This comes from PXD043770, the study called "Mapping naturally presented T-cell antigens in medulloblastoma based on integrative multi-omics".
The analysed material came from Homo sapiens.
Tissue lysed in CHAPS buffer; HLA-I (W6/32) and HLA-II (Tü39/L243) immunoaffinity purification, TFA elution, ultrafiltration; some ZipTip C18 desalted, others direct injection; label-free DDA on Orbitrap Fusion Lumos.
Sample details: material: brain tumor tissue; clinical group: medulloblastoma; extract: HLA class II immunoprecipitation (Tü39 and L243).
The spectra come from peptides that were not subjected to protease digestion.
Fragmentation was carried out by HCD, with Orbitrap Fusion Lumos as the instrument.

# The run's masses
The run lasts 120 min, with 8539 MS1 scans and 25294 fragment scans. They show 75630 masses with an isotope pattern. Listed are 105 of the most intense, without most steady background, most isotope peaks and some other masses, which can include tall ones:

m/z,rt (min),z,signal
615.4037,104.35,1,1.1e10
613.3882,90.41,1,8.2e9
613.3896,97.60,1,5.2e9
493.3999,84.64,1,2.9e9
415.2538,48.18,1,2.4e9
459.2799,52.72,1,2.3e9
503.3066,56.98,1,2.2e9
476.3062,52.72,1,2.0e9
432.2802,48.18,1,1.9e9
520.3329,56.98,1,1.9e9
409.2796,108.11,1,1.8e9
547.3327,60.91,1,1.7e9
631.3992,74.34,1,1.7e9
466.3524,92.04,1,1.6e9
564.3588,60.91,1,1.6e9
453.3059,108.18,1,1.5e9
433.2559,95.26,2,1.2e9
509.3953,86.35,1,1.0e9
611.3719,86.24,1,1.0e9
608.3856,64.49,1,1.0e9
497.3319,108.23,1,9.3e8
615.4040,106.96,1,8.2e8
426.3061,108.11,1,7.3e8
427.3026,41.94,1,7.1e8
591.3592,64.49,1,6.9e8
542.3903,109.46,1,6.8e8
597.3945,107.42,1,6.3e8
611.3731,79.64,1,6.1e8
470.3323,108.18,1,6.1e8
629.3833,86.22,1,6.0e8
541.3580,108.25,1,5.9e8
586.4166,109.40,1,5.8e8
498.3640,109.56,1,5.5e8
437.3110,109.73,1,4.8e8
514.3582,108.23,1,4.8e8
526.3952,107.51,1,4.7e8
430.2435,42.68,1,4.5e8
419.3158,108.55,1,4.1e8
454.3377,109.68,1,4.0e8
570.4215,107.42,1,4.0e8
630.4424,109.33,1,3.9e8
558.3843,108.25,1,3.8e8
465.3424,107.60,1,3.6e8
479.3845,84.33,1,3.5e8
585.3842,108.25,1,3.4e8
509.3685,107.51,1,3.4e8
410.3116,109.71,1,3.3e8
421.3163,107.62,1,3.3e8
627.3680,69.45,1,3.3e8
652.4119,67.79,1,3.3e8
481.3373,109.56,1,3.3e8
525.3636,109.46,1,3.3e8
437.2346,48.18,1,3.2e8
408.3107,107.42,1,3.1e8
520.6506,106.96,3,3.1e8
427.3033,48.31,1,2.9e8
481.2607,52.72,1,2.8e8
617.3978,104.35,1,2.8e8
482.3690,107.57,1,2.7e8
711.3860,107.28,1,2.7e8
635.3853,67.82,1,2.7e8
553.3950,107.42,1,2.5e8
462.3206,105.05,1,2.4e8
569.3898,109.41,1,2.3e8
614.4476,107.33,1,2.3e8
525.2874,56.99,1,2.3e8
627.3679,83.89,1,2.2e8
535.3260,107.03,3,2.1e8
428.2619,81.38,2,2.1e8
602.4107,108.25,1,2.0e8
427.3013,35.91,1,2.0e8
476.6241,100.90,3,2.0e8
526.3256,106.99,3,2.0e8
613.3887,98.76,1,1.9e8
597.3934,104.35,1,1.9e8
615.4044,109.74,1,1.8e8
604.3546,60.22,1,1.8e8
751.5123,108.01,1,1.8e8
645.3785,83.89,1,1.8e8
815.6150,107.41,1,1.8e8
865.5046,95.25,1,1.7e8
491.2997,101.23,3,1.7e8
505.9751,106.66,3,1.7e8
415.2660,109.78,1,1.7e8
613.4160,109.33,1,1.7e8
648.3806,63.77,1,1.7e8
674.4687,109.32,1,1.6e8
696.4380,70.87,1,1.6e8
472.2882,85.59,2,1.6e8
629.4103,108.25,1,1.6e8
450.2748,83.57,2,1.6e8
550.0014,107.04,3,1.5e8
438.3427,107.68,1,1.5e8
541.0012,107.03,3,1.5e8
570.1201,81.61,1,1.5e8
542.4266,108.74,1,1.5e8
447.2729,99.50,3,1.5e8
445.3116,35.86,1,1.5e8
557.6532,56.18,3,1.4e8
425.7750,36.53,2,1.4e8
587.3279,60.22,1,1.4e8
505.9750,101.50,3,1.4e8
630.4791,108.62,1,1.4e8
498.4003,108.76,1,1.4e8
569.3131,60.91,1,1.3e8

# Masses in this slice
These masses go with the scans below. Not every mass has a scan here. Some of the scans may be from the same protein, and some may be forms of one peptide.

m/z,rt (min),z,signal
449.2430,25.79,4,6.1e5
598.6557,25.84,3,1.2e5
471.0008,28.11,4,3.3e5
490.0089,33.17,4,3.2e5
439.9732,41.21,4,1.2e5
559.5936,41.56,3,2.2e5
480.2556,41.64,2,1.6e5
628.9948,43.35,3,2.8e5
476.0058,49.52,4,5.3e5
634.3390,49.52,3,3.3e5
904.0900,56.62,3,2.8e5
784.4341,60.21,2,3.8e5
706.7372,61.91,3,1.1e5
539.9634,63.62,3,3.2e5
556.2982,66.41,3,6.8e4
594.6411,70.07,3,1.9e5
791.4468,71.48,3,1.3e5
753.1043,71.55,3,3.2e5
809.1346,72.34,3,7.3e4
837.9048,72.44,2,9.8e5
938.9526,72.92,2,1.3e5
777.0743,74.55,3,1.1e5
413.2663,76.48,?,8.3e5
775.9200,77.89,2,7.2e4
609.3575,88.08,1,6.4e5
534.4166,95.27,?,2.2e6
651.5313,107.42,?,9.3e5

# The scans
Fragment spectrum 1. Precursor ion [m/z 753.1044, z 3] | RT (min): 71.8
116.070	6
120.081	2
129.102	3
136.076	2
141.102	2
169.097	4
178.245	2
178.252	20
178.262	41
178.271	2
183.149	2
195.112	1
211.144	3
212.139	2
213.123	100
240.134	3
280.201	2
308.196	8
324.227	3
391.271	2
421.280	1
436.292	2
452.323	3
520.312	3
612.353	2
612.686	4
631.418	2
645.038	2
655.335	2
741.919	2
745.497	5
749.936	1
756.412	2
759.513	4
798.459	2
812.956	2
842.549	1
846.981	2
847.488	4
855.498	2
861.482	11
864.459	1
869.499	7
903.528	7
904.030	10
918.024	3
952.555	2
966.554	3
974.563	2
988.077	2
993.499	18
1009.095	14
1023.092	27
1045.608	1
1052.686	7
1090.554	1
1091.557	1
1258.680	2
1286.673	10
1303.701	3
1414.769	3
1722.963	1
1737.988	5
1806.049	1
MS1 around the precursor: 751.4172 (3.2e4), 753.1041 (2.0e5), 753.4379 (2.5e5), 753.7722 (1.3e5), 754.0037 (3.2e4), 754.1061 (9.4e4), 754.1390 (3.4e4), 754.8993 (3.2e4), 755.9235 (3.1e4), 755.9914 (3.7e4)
Rank 1: APAPEERIEPPVKPLLPPLPP
Assignment confidence: very strong
Source protein: Adipocyte enhancer-binding protein 1 (AEBP1, Q8IUX7)
Peak identities: 116.070 [y1]; 141.102 [a2]; 169.097 [b2]; 183.149 [internal PL-28]; 195.112 [y2-18]; 211.144 [internal PL]; 212.139 [a3]; 213.123 [y2]; 240.134 [b3]; 308.196 [y3-18]; 324.227 [internal PLL]; 421.280 [internal PLLP]; 452.323 [internal KPLL]; 520.312 [y5]; 631.418 [internal PLLPPL]; 756.412 [b14^2+]; 812.956 [b15^2+]; 864.459 [b8]; 869.499 [b16^2+]; 918.024 [b17^2+]; 952.555 [y17-17^2+]; 966.554 [b18^2+]; 993.499 [b9]; 1023.092 [b19^2+]; 1090.554 [b10]; 1091.557 [b10 13C]; 1258.680 [a12]; 1286.673 [b12]; 1414.769 [b13]; 1737.988 [b16]

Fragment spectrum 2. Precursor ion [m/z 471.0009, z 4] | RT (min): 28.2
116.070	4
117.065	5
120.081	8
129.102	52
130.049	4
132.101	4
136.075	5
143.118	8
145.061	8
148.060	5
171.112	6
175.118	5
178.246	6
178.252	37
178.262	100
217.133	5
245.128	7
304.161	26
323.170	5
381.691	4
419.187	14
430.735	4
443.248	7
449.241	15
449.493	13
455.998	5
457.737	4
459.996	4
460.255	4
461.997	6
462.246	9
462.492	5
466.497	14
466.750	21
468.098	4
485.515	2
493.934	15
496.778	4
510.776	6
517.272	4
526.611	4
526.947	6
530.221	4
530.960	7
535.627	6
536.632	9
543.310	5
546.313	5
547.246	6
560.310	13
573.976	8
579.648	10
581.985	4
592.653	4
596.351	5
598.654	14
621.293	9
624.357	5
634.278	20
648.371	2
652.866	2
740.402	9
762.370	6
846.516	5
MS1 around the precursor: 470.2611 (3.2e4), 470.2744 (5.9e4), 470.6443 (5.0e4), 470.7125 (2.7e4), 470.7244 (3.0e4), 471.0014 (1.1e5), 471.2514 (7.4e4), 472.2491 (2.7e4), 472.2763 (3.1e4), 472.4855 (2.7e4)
Rank 1: SGEKTFRTLVKSQDER
Assignment confidence: very strong
Source protein: Voltage-dependent calcium channel subunit alpha-2/delta-1 (CACNA2D1, P54289)
Peak identities: 117.065 [a2]; 120.081 [immonium F]; 145.061 [b2]; 175.118 [y1]; 304.161 [y2]; 381.691 [y6^2+]; 419.187 [y3]; 449.241 [y15^4+]; 449.493 [y15^4+ 13C]; 460.255 [y11^3+]; 466.497 [precursor-18^4+]; 466.750 [precursor-18^4+ 13C]; 493.934 [y12^3+]; 510.776 [b9^2+]; 526.611 [b14^3+]; 526.947 [b14^3+ 13C]; 530.221 [y4-17]; 536.632 [y13^3+]; 547.246 [y4]; 560.310 [b10^2+]; 579.648 [y14^3+]; 598.654 [y15^3+]; 624.357 [b11^2+]; 634.278 [y5]; 740.402 [y12^2+]; 762.370 [y6]

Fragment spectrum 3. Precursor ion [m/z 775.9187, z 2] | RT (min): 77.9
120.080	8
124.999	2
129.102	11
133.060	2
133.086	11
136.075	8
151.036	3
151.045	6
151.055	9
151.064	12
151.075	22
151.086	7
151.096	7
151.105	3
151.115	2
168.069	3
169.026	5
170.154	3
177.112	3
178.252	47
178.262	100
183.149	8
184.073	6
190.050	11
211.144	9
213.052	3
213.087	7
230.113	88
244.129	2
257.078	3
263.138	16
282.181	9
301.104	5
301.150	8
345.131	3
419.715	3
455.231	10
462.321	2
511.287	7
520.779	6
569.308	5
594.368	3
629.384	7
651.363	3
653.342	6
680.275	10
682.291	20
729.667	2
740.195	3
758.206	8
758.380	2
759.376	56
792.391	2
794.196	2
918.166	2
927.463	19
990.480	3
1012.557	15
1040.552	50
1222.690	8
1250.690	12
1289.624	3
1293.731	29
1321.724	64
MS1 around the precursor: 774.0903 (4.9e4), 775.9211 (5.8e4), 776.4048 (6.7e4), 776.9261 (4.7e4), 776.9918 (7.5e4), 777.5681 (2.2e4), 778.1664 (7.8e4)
Rank 1: (pyro)-QFSRAPVSALPLAPN
Assignment confidence: strong
Source protein: Syntaxin-5 (STX5, Q13190)
Peak identities: 120.080 [immonium F]; 133.060 [y1]; 213.087 [y2-17]; 230.113 [y2]; 282.181 [internal ALP]; 301.150 [y3]; 419.715 [b8-18^2+]; 455.231 [b9-18^2+]; 511.287 [y5]; 520.779 [b10^2+]; 569.308 [b11^2+]; 927.463 [b9]; 1012.557 [a10]; 1040.552 [b10]; 1222.690 [a12]; 1250.690 [b12]; 1293.731 [a13]; 1321.724 [b13]

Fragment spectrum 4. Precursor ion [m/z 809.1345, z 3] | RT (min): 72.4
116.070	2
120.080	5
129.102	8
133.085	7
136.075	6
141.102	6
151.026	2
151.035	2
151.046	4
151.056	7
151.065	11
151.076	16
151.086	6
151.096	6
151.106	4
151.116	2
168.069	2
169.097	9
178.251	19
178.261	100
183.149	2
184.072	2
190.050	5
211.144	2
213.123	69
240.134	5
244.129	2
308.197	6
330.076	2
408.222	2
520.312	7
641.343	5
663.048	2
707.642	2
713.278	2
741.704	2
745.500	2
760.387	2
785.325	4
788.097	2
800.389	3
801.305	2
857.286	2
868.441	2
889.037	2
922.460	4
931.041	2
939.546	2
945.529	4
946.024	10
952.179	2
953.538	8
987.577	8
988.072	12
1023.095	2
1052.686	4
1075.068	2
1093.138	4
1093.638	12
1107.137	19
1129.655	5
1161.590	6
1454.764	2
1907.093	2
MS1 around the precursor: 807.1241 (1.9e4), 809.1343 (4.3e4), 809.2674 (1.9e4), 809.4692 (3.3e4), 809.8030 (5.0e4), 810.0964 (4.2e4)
Against scan 1, the neutral mass is about 168.09 Da heavier. Shared peaks include that scan's b2, b3, y1, y2 and y5. Moved by the same mass, divided by the ion's charge: scan 1's b9 to 1161.590 (b11 here), b12 to 1454.764 (b14 here), b16^2+ to 953.538 (b18^2+ here), b19^2+ to 1107.137 (b21^2+ here).
Rank 1: APAPAPEERIEPPVKPLLPPLPP
Assignment confidence: strong
Source protein: Adipocyte enhancer-binding protein 1 (AEBP1, Q8IUX7)
Peak identities: 116.070 [y1]; 141.102 [a2]; 151.086 [b2-18]; 169.097 [b2]; 213.123 [y2]; 240.134 [b3]; 308.197 [y3-18]; 408.222 [b5]; 520.312 [y5]; 953.538 [b18^2+]; 1093.638 [y20^2+]; 1107.137 [b21^2+]; 1161.590 [b11]; 1454.764 [b14]

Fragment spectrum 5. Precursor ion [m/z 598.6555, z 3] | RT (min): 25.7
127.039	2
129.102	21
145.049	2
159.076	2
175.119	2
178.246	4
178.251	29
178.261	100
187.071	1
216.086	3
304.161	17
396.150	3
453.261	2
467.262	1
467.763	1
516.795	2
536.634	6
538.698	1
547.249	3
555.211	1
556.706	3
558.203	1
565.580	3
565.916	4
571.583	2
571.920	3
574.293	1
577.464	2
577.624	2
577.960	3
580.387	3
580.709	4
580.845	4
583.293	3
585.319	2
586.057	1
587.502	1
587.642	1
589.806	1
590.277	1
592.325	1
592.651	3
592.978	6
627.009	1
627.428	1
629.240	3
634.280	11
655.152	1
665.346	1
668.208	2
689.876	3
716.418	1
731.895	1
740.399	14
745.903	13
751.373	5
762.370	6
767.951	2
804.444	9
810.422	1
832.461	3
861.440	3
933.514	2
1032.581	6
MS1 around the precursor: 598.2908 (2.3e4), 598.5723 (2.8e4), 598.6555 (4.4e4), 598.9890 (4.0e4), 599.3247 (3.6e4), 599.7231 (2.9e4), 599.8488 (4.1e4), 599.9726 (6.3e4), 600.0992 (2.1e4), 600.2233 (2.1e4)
Relative to scan 2, this peptide measures about 87.03 Da lighter. The peaks in common include that scan's y1, y2, y4, y5, y6, y12^2+ and y13^3+. Moved by the same mass, divided by the ion's charge: scan 2's b9^2+ to 467.262 (b8^2+ here), b10^2+ to 516.795 (b9^2+ here), b11^2+ to 580.845 (b10^2+ here).
Rank 1: GEKTFRTLVKSQDER
Assignment confidence: very strong
Source protein: Voltage-dependent calcium channel subunit alpha-2/delta-1 (CACNA2D1, P54289)
Peak identities: 159.076 [a2]; 175.119 [y1]; 187.071 [b2]; 304.161 [y2]; 467.262 [b8^2+]; 467.763 [b8^2+ 13C]; 516.795 [b9^2+]; 536.634 [y13^3+]; 547.249 [y4]; 580.845 [b10^2+]; 592.651 [precursor-18^3+]; 592.978 [precursor-17^3+]; 634.280 [y5]; 689.876 [y11^2+]; 740.399 [y12^2+]; 745.903 [b13^2+]; 762.370 [y6]; 804.444 [y13^2+]; 810.422 [b14^2+]; 861.440 [y7]; 933.514 [b8]; 1032.581 [b9]

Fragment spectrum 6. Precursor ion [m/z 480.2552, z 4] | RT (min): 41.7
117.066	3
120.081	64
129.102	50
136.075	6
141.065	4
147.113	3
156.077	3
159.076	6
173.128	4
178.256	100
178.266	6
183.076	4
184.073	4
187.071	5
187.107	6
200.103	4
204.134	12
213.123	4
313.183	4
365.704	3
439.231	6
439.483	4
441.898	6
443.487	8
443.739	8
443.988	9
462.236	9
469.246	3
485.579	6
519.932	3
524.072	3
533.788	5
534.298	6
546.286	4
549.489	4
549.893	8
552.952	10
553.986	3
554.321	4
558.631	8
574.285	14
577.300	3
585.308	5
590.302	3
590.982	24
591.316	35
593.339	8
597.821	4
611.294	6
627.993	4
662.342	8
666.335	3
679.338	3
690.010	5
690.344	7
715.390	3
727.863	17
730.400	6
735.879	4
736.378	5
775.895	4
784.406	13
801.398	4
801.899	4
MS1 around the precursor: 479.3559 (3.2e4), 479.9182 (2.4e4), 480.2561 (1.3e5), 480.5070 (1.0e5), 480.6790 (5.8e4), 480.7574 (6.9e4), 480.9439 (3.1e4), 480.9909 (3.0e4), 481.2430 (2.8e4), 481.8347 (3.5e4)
Rank 1: none found

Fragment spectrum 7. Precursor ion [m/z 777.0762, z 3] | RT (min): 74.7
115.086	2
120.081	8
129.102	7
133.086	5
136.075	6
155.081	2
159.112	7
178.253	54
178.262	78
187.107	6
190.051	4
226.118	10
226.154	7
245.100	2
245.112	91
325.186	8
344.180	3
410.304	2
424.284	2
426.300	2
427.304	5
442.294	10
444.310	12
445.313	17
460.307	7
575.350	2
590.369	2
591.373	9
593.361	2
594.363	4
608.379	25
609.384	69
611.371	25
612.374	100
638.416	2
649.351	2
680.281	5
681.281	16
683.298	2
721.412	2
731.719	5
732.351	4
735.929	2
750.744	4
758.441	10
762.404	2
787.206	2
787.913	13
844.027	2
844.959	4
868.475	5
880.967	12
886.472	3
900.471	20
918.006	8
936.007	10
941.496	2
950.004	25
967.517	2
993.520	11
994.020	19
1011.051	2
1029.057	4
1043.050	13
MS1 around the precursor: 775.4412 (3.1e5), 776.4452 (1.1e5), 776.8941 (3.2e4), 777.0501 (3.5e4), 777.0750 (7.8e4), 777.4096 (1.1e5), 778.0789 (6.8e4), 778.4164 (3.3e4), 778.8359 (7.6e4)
Rank 1: SVPKAM(ox)DYDLLLRLEPQVPE
Assignment confidence: strong
Source protein: Laminin subunit beta-2 (LAMB2, P55268)
Peak identities: 136.075 [immonium Y]; 159.112 [a2]; 187.107 [b2]; 245.112 [y2]; 344.180 [y3]; 880.967 [b15^2+]; 967.517 [y8]; 993.520 [b17^2+]; 994.020 [b17^2+ 13C]; 1043.050 [b18^2+]

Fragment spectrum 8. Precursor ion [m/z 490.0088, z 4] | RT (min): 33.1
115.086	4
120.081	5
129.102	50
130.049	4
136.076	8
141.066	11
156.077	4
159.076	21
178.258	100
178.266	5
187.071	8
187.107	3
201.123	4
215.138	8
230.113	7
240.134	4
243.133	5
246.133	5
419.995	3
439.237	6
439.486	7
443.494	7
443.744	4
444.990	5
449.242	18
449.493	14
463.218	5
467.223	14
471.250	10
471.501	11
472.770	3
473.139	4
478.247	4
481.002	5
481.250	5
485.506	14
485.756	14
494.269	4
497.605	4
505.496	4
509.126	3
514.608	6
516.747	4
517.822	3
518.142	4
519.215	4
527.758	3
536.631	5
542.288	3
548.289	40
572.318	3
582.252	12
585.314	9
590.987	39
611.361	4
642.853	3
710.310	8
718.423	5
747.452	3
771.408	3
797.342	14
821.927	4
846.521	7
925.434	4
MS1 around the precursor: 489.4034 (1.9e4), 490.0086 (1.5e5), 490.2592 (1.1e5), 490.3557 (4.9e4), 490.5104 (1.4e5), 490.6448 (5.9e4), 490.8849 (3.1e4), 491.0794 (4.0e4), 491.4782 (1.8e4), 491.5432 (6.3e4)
Compared with scan 5, this peptide measures about 163.06 Da heavier. The peaks in common include scan 5's b2. Shifted by that mass, divided by the ion's charge: that scan's y2 to 467.223 (y3 here), y4 to 710.310 (y5 here), y5 to 797.342 (y6 here), y6 to 925.434 (y7 here), y11^2+ to 771.408 (y12^2+ here).
Rank 1: GEKTFRTLVKSQDERY
Assignment confidence: very strong
Source protein: Voltage-dependent calcium channel subunit alpha-2/delta-1 (CACNA2D1, P54289)
Peak identities: 120.081 [immonium F]; 136.076 [immonium Y]; 159.076 [a2]; 187.071 [b2]; 443.494 [y14^4+]; 443.744 [y14^4+ 13C]; 463.218 [y7^2+]; 467.223 [y3]; 485.506 [precursor-18^4+]; 485.756 [precursor-17^4+]; 497.605 [b13^3+]; 514.608 [y12^3+]; 548.289 [y13^3+]; 582.252 [y4]; 590.987 [y14^3+]; 710.310 [y5]; 771.408 [y12^2+]; 797.342 [y6]; 821.927 [y13^2+]; 925.434 [y7]

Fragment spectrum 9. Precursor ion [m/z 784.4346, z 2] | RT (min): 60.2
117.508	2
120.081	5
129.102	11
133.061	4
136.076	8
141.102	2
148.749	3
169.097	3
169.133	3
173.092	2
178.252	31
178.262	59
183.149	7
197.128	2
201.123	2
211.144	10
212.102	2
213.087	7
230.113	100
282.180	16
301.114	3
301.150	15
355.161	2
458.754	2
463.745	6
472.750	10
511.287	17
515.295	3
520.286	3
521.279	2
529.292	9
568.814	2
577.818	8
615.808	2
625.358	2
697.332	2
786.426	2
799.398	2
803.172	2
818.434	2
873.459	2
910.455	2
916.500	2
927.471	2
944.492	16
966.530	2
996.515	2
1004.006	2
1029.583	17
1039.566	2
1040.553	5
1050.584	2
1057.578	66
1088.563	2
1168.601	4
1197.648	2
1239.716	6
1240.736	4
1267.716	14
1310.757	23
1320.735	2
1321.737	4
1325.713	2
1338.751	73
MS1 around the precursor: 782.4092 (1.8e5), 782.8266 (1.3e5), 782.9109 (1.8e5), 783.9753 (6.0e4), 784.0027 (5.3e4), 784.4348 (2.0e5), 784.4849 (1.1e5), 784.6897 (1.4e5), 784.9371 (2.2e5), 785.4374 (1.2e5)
Relative to scan 3, the neutral mass is about 17.03 Da heavier. The peaks in common include scan 3's y1, y2, y3 and y5. Shifted by that mass, divided by the ion's charge: scan 3's b9 to 944.492, b10 to 1057.578, b10^2+ to 529.292, b11^2+ to 577.818, b12 to 1267.716.
Rank 1: QFSRAPVSALPLAPN
Assignment confidence: very strong
Source protein: Syntaxin-5 (STX5, Q13190)
Peak identities: 120.081 [immonium F]; 133.061 [y1]; 141.102 [internal AP-28]; 169.097 [internal AP]; 169.133 [internal PV-28]; 183.149 [internal LP-28]; 197.128 [internal PV]; 211.144 [internal LP]; 212.102 [y2-18]; 213.087 [y2-17]; 230.113 [y2]; 282.180 [internal ALP]; 301.150 [y3]; 463.745 [b9-18^2+]; 472.750 [b9^2+]; 511.287 [y5]; 520.286 [b10-18^2+]; 529.292 [b10^2+]; 568.814 [b11-18^2+]; 577.818 [b11^2+]; 625.358 [b12-18^2+]; 786.426 [b7]; 873.459 [b8]; 916.500 [a9]; 927.471 [b9-17]; 944.492 [b9]; 1029.583 [a10]; 1039.566 [b10-18]; 1040.553 [b10-17]; 1057.578 [b10]; 1239.716 [a12]; 1267.716 [b12]; 1310.757 [a13]; 1320.735 [b13-18]; 1338.751 [b13]

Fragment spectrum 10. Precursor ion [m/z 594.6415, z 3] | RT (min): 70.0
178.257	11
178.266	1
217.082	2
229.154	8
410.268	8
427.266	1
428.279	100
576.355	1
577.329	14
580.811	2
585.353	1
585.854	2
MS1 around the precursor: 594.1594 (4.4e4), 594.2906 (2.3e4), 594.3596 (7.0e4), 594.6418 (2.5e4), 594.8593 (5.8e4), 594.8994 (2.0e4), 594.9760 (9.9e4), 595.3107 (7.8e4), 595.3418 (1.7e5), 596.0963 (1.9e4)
Rank 1: DEDTIHIWKTNSLPL
Assignment confidence: weak
Source protein: Plexin-B2 (PLXNB2, O15031), if the peptide is right
Peak identities: 217.082 [a2]; 229.154 [y2]

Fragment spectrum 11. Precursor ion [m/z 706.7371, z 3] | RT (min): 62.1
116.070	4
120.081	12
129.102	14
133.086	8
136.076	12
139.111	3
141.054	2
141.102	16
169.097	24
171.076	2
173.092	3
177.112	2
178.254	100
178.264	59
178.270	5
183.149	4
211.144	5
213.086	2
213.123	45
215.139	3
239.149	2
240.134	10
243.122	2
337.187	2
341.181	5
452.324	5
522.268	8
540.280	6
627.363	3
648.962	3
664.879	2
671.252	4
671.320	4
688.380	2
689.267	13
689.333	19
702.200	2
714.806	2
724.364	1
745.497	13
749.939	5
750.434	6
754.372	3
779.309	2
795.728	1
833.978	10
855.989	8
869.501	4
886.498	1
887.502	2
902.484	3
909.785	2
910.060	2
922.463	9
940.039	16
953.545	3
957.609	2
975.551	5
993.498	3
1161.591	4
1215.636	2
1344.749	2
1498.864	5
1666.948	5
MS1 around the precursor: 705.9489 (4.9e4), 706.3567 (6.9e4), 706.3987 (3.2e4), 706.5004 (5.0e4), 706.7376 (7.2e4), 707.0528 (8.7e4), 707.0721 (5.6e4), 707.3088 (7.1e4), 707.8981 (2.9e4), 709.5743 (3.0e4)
Against scan 4, the neutral mass is about 307.19 Da lighter. Recurring here: that scan's b2, b3, b11, b18^2+, y1 and y2. Moved by the same mass, divided by the ion's charge: that scan's y20^2+ to 940.039 (y17^2+ here).
Rank 1: APAPAPEERIEPPVKPLLPP
Assignment confidence: strong
Source protein: Adipocyte enhancer-binding protein 1 (AEBP1, Q8IUX7)
Peak identities: 116.070 [y1]; 141.102 [a2]; 169.097 [b2]; 213.123 [y2]; 240.134 [b3]; 337.187 [b4]; 452.324 [internal KPLL]; 754.372 [internal PEERIE]; 855.989 [y15^2+]; 940.039 [y17^2+]; 953.545 [b18^2+]; 957.609 [y9]; 975.551 [y18^2+]; 1161.591 [b11]

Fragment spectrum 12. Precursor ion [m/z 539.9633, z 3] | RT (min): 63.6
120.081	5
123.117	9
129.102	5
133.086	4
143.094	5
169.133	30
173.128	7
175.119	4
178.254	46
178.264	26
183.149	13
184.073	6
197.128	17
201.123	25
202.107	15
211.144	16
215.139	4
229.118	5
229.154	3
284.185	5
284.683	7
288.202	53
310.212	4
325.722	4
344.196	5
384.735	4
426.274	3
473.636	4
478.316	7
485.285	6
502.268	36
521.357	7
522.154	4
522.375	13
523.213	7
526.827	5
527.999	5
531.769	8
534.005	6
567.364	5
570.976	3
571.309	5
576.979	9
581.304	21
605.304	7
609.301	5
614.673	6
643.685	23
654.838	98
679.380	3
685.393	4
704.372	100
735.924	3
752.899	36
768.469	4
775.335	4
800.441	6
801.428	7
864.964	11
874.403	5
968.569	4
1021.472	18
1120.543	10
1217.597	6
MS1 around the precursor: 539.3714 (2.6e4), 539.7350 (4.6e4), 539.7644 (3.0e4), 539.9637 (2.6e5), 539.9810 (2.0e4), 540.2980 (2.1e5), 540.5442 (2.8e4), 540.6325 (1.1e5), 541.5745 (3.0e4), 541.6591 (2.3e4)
Rank 1: LPVFVSRDPGFDLR
Assignment confidence: very strong
Source protein: Ester hydrolase C11orf54 (C11orf54, Q9H0W9)
Peak identities: 120.081 [immonium F]; 169.133 [internal PV-28]; 175.119 [y1]; 183.149 [a2]; 197.128 [internal PV]; 201.123 [internal DL-28]; 211.144 [b2]; 229.118 [internal DL]; 288.202 [y2]; 310.212 [b3]; 344.196 [internal PVF]; 502.268 [y13^3+]; 531.769 [y9^2+]; 581.304 [y10^2+]; 654.838 [y11^2+]; 704.372 [y6]; 752.899 [y13^2+]

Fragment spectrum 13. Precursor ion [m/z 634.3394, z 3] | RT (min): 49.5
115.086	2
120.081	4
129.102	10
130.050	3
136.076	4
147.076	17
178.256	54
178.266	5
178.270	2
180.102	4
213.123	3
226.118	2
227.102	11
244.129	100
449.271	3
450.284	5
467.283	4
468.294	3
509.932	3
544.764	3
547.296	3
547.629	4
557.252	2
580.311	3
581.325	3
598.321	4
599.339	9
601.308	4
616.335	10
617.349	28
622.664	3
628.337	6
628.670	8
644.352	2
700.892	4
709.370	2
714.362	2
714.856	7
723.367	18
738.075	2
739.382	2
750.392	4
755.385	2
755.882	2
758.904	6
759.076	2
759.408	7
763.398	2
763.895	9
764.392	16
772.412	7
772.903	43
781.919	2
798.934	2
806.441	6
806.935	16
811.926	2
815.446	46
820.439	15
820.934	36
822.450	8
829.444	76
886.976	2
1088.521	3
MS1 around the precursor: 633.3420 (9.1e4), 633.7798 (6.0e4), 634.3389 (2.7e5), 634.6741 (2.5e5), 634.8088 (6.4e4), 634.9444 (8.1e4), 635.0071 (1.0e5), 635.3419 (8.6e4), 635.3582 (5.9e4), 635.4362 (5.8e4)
Rank 1: QEHTYRVVRFEVIPQ
Assignment confidence: strong
Source protein: Transmembrane 9 superfamily member 4 (TM9SF4, Q92544)
Peak identities: 120.081 [immonium F]; 130.050 [y1-17]; 136.076 [immonium Y]; 147.076 [y1]; 226.118 [y2-18]; 227.102 [y2-17]; 244.129 [y2]; 628.337 [precursor-18^3+]; 628.670 [precursor-18^3+ 13C]; 714.362 [b11-18^2+]; 714.856 [b11-17^2+]; 723.367 [b11^2+]; 763.895 [b12-18^2+]; 764.392 [b12-17^2+]; 772.903 [b12^2+]; 820.439 [b13-18^2+]; 820.934 [b13-17^2+]; 822.450 [y13^2+]; 829.444 [b13^2+]; 886.976 [y14^2+]

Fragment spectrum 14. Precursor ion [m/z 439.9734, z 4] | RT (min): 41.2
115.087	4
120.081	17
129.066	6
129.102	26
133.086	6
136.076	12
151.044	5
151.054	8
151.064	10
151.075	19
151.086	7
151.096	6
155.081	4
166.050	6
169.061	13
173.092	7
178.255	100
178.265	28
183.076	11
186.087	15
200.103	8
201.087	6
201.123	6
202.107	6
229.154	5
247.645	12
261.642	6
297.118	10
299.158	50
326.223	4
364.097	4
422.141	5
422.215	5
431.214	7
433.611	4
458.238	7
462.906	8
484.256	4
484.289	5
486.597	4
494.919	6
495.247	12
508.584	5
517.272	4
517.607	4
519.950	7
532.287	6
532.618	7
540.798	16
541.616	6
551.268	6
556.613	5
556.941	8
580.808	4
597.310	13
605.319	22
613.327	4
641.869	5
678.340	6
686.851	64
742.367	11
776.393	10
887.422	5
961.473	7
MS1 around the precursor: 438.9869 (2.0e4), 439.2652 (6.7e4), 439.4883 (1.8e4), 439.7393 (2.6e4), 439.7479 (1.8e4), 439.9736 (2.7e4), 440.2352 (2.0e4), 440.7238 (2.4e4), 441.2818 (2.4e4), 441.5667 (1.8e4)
Rank 1: AQGQYELRVDLRDHG
Assignment confidence: strong
Source protein: Tenascin (TNC, P24821)
Peak identities: 136.076 [immonium Y]; 183.076 [b2-17]; 200.103 [b2]; 299.158 [y5^2+]; 422.215 [y14^4+]; 458.238 [y11^3+]; 484.256 [y8^2+]; 484.289 [internal LRVD]; 532.287 [y9-17^2+]; 540.798 [y9^2+]; 597.310 [y5]; 605.319 [y10^2+]; 678.340 [y11-17^2+]; 686.851 [y11^2+]; 742.367 [y12-17^2+]

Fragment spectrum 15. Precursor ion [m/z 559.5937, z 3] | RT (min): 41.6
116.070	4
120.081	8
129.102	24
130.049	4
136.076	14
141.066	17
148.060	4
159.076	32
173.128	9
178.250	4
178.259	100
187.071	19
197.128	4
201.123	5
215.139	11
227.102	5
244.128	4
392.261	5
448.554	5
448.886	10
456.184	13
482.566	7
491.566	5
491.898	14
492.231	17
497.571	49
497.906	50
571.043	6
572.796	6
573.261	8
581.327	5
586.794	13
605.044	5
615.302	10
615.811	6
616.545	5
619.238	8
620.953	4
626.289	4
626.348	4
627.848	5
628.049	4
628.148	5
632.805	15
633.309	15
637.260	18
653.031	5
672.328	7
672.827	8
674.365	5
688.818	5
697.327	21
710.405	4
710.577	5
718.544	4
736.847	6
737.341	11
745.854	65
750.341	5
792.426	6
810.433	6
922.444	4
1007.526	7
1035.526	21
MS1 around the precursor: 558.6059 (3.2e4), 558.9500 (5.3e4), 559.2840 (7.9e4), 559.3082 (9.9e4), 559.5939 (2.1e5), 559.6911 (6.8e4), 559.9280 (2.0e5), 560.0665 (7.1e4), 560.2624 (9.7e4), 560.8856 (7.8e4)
Rank 1: GEPEFRYTAGIHGNE
Assignment confidence: strong
Source protein: Adipocyte enhancer-binding protein 1 (AEBP1, Q8IUX7)
Peak identities: 120.081 [immonium F]; 130.049 [y1-18]; 136.076 [immonium Y]; 148.060 [y1]; 159.076 [a2]; 187.071 [b2]; 456.184 [y4]; 497.571 [y13^3+]; 497.906 [y13^3+ 13C]; 626.289 [y6]; 632.805 [y11^2+]; 633.309 [y11^2+ 13C]; 688.818 [y12-17^2+]; 697.327 [y7]; 736.847 [y13-18^2+]; 737.341 [y13-17^2+]; 745.854 [y13^2+]

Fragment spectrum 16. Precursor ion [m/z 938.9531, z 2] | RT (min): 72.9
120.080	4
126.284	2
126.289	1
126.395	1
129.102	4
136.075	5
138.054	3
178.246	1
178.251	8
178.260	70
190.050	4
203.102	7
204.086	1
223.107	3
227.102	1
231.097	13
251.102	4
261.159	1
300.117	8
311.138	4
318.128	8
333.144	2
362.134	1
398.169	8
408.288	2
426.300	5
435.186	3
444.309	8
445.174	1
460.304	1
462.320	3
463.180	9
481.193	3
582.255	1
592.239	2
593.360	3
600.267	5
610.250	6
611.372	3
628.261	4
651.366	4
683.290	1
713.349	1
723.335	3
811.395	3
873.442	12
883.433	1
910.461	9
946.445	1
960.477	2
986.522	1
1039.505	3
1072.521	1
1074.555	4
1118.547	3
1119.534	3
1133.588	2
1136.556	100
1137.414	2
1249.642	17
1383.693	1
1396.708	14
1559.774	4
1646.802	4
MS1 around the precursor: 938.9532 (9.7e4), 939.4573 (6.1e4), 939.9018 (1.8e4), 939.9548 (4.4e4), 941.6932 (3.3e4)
Rank 1: TESYFIPEVRIYDSGT
Assignment confidence: very strong
Source protein: Platelet endothelial cell adhesion molecule (PECAM1, P16284)
Peak identities: 120.080 [immonium F]; 136.075 [immonium Y]; 203.102 [a2]; 223.107 [internal SY-28]; 227.102 [internal PE]; 231.097 [b2]; 251.102 [internal SY]; 261.159 [internal FI]; 300.117 [b3-18]; 311.138 [internal YF]; 318.128 [b3]; 398.169 [internal SYF]; 463.180 [b4-18]; 481.193 [b4]; 600.267 [a5]; 610.250 [b5-18]; 628.261 [b5]; 723.335 [b6-18]; 811.395 [y7]; 910.461 [y8]; 1039.505 [y9]; 1118.547 [y10-18]; 1119.534 [y10-17]; 1136.556 [y10]; 1249.642 [y11]; 1396.708 [y12]; 1559.774 [y13]; 1646.802 [y14]

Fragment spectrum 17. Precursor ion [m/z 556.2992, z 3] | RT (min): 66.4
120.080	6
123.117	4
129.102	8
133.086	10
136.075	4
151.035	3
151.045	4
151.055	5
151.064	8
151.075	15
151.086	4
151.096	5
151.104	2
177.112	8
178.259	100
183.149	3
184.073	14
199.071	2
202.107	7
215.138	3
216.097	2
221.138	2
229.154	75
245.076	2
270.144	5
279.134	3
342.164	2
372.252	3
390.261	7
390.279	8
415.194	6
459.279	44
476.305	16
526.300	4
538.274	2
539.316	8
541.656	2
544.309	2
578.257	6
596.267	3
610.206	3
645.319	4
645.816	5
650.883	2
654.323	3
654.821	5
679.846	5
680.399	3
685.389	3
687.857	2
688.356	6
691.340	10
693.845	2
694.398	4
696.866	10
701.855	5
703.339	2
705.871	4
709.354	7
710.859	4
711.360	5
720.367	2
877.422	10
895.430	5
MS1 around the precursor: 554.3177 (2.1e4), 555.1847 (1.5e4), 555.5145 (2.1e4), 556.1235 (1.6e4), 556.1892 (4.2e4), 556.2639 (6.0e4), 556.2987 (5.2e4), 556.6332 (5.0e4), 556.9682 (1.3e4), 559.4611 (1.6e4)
Rank 1: EDTIHIWKTNSLPL
Assignment confidence: strong
Source protein: Plexin-B2 (PLXNB2, O15031)
Peak identities: 229.154 [y2]; 245.076 [b2]; 578.257 [b5-18]; 596.267 [b5]; 654.323 [b11-18^2+]; 654.821 [b11-17^2+]; 691.340 [b6-18]; 709.354 [b6]; 710.859 [b12-18^2+]; 711.360 [b12-17^2+]; 877.422 [b7-18]; 895.430 [b7]

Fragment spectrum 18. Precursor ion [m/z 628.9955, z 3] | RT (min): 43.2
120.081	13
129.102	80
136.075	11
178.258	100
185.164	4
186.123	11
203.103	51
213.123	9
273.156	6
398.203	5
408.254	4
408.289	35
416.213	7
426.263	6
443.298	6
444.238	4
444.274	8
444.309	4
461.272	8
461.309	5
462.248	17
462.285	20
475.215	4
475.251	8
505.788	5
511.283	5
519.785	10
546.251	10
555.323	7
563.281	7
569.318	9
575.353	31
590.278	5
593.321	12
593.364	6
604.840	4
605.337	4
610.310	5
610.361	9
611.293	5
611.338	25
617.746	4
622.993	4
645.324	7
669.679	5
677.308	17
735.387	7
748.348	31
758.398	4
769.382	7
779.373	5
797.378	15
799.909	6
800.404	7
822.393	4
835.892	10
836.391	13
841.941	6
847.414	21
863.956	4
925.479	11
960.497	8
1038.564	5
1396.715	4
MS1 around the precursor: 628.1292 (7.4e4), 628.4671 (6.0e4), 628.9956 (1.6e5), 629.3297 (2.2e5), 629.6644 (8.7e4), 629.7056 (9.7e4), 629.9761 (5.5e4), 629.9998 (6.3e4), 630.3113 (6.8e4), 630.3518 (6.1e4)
Rank 1: GTKEFSFKIVASDSGKPS
Assignment confidence: very strong
Source protein: Protocadherin-9 (PCDH9, Q9HC56)
Peak identities: 120.081 [immonium F]; 203.103 [y2]; 273.156 [internal SGK]; 398.203 [b4-18]; 416.213 [b4]; 475.251 [y5]; 519.785 [b9^2+]; 546.251 [b5-17]; 563.281 [b5]; 569.318 [b10^2+]; 590.278 [y6]; 604.840 [b11^2+]; 605.337 [b11^2+ 13C]; 622.993 [precursor-18^3+]; 677.308 [y7]; 735.387 [y14^2+]; 748.348 [y8]; 769.382 [b15-17^2+]; 779.373 [b7-18]; 797.378 [b7]; 799.909 [y15^2+]; 800.404 [y15^2+ 13C]; 841.941 [b16^2+]; 847.414 [y9]; 863.956 [y16^2+]; 925.479 [b8]; 960.497 [y10]; 1038.564 [b9]

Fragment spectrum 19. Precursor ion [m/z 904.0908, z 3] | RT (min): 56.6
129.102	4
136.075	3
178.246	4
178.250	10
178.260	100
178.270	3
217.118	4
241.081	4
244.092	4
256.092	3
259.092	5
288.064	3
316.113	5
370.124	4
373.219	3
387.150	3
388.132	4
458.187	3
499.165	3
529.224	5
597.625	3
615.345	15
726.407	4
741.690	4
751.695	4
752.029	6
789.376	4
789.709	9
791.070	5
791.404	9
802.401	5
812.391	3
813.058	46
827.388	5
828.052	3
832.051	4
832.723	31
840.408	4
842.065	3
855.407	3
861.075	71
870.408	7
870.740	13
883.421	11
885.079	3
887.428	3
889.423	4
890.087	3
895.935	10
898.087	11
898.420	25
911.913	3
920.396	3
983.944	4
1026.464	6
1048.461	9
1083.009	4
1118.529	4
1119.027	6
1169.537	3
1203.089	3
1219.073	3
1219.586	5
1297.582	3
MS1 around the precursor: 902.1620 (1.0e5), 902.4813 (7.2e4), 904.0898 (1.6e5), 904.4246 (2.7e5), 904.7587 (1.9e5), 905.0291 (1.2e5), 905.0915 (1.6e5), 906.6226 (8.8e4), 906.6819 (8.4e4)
Rank 1: no confident match

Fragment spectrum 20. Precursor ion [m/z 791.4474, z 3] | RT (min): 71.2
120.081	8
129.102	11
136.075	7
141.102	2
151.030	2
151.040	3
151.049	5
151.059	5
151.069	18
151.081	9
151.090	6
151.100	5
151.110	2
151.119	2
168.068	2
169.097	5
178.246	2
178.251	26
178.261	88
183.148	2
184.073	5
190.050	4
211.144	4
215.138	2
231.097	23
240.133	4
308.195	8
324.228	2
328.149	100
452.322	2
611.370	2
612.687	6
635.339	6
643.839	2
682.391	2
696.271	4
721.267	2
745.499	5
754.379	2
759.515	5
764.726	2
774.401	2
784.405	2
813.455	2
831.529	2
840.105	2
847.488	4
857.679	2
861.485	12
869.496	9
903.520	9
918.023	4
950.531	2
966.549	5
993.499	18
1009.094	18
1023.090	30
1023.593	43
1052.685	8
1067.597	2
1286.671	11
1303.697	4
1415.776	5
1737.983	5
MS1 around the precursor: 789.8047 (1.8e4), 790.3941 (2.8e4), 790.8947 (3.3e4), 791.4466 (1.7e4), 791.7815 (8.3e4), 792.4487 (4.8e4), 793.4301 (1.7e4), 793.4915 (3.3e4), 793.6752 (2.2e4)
Against scan 1, the neutral mass is about 115.03 Da heavier. Recurring here: that scan's b3, b9, b12, b16, b16^2+, b17^2+, b18^2+ and b19^2+. Shifted by that mass: that scan's y1 to 231.097 (y2 here), y2 to 328.149 (y3 here), y5 to 635.339 (y6 here).
Rank 1: APAPEERIEPPVKPLLPPLPPD
Assignment confidence: strong
Source protein: Adipocyte enhancer-binding protein 1 (AEBP1, Q8IUX7)
Peak identities: 141.102 [a2]; 169.097 [b2]; 231.097 [y2]; 240.133 [b3]; 308.195 [internal LPP]; 324.228 [internal PLL]; 328.149 [y3]; 452.322 [internal KPLL]; 635.339 [y6]; 643.839 [b12^2+]; 869.496 [b16^2+]; 918.023 [b17^2+]; 966.549 [b18^2+]; 993.499 [b9]; 1023.090 [b19^2+]; 1023.593 [b19^2+ 13C]; 1286.671 [b12]; 1737.983 [b16]

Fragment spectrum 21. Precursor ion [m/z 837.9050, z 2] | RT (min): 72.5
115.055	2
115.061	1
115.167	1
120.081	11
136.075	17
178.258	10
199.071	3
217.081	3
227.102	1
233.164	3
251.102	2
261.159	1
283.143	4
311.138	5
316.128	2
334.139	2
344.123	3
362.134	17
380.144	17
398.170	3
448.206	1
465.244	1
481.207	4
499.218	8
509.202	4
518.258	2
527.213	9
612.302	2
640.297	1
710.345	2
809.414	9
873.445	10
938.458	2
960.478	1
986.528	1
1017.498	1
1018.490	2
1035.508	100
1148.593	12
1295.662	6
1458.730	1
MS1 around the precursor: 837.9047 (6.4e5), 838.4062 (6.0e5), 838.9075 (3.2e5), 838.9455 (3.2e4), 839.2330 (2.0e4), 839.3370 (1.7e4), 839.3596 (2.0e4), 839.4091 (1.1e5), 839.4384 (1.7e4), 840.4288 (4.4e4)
Rank 1: ESYFIPEVRIYDSG
Assignment confidence: very strong
Source protein: Platelet endothelial cell adhesion molecule (PECAM1, P16284)
Peak identities: 120.081 [immonium F]; 136.075 [immonium Y]; 199.071 [b2-18]; 217.081 [b2]; 227.102 [internal PE]; 233.164 [internal FI-28]; 251.102 [internal SY]; 261.159 [internal FI]; 283.143 [internal YF-28]; 311.138 [internal YF]; 362.134 [b3-18]; 380.144 [b3]; 398.170 [internal SYF]; 499.218 [a4]; 509.202 [b4-18]; 518.258 [y9^2+]; 527.213 [b4]; 612.302 [a5]; 640.297 [b5]; 710.345 [y6]; 809.414 [y7]; 938.458 [y8]; 1017.498 [y9-18]; 1018.490 [y9-17]; 1035.508 [y9]; 1148.593 [y10]; 1295.662 [y11]; 1458.730 [y12]

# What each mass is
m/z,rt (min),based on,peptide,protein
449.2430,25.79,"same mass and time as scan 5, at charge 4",GEKTFRTLVKSQDER,CACNA2D1
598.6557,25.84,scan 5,GEKTFRTLVKSQDER,CACNA2D1
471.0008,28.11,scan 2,SGEKTFRTLVKSQDER,CACNA2D1
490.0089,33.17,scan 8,GEKTFRTLVKSQDERY,CACNA2D1
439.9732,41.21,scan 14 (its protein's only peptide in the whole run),AQGQYELRVDLRDHG,TNC (rests on one peptide)
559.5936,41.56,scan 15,GEPEFRYTAGIHGNE,AEBP1
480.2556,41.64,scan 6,unknown,-
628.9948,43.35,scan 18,GTKEFSFKIVASDSGKPS,PCDH9
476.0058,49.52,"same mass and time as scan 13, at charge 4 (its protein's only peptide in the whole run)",QEHTYRVVRFEVIPQ,TM9SF4 (rests on one peptide)
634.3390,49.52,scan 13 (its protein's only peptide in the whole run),QEHTYRVVRFEVIPQ,TM9SF4 (rests on one peptide)
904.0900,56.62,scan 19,unknown,-
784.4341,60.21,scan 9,QFSRAPVSALPLAPN,STX5
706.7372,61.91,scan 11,APAPAPEERIEPPVKPLLPP,AEBP1
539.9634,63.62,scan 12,LPVFVSRDPGFDLR,C11orf54
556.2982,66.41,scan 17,EDTIHIWKTNSLPL,PLXNB2
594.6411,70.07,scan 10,DEDTIHIWKTNSLPL (uncertain),"PLXNB2, if the peptide is right"
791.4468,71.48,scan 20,APAPEERIEPPVKPLLPPLPPD,AEBP1
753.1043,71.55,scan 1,APAPEERIEPPVKPLLPPLPP,AEBP1
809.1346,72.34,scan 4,APAPAPEERIEPPVKPLLPPLPP,AEBP1
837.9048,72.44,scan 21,ESYFIPEVRIYDSG,PECAM1
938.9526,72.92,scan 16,TESYFIPEVRIYDSGT,PECAM1
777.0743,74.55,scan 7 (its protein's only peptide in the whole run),SVPKAM(ox)DYDLLLRLEPQVPE,LAMB2 (rests on one peptide)
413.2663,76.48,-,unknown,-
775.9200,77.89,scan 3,(pyro)-QFSRAPVSALPLAPN,STX5
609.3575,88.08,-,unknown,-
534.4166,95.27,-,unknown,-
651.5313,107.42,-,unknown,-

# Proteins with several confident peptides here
- Scans 1, 4, 11, 15 and 20: 5 peptides of Adipocyte enhancer-binding protein 1 (AEBP1, Q8IUX7). These scans cover residues 278-301 and 614-628 of its 1158 residues.
- Scans 2, 5 and 8: 3 peptides of Voltage-dependent calcium channel subunit alpha-2/delta-1 (CACNA2D1, P54289). These scans cover residues 583-599 of its 1103 residues.
- Scans 16 and 21: 2 peptides of Platelet endothelial cell adhesion molecule (PECAM1, P16284). These scans cover residues 91-106 of its 738 residues.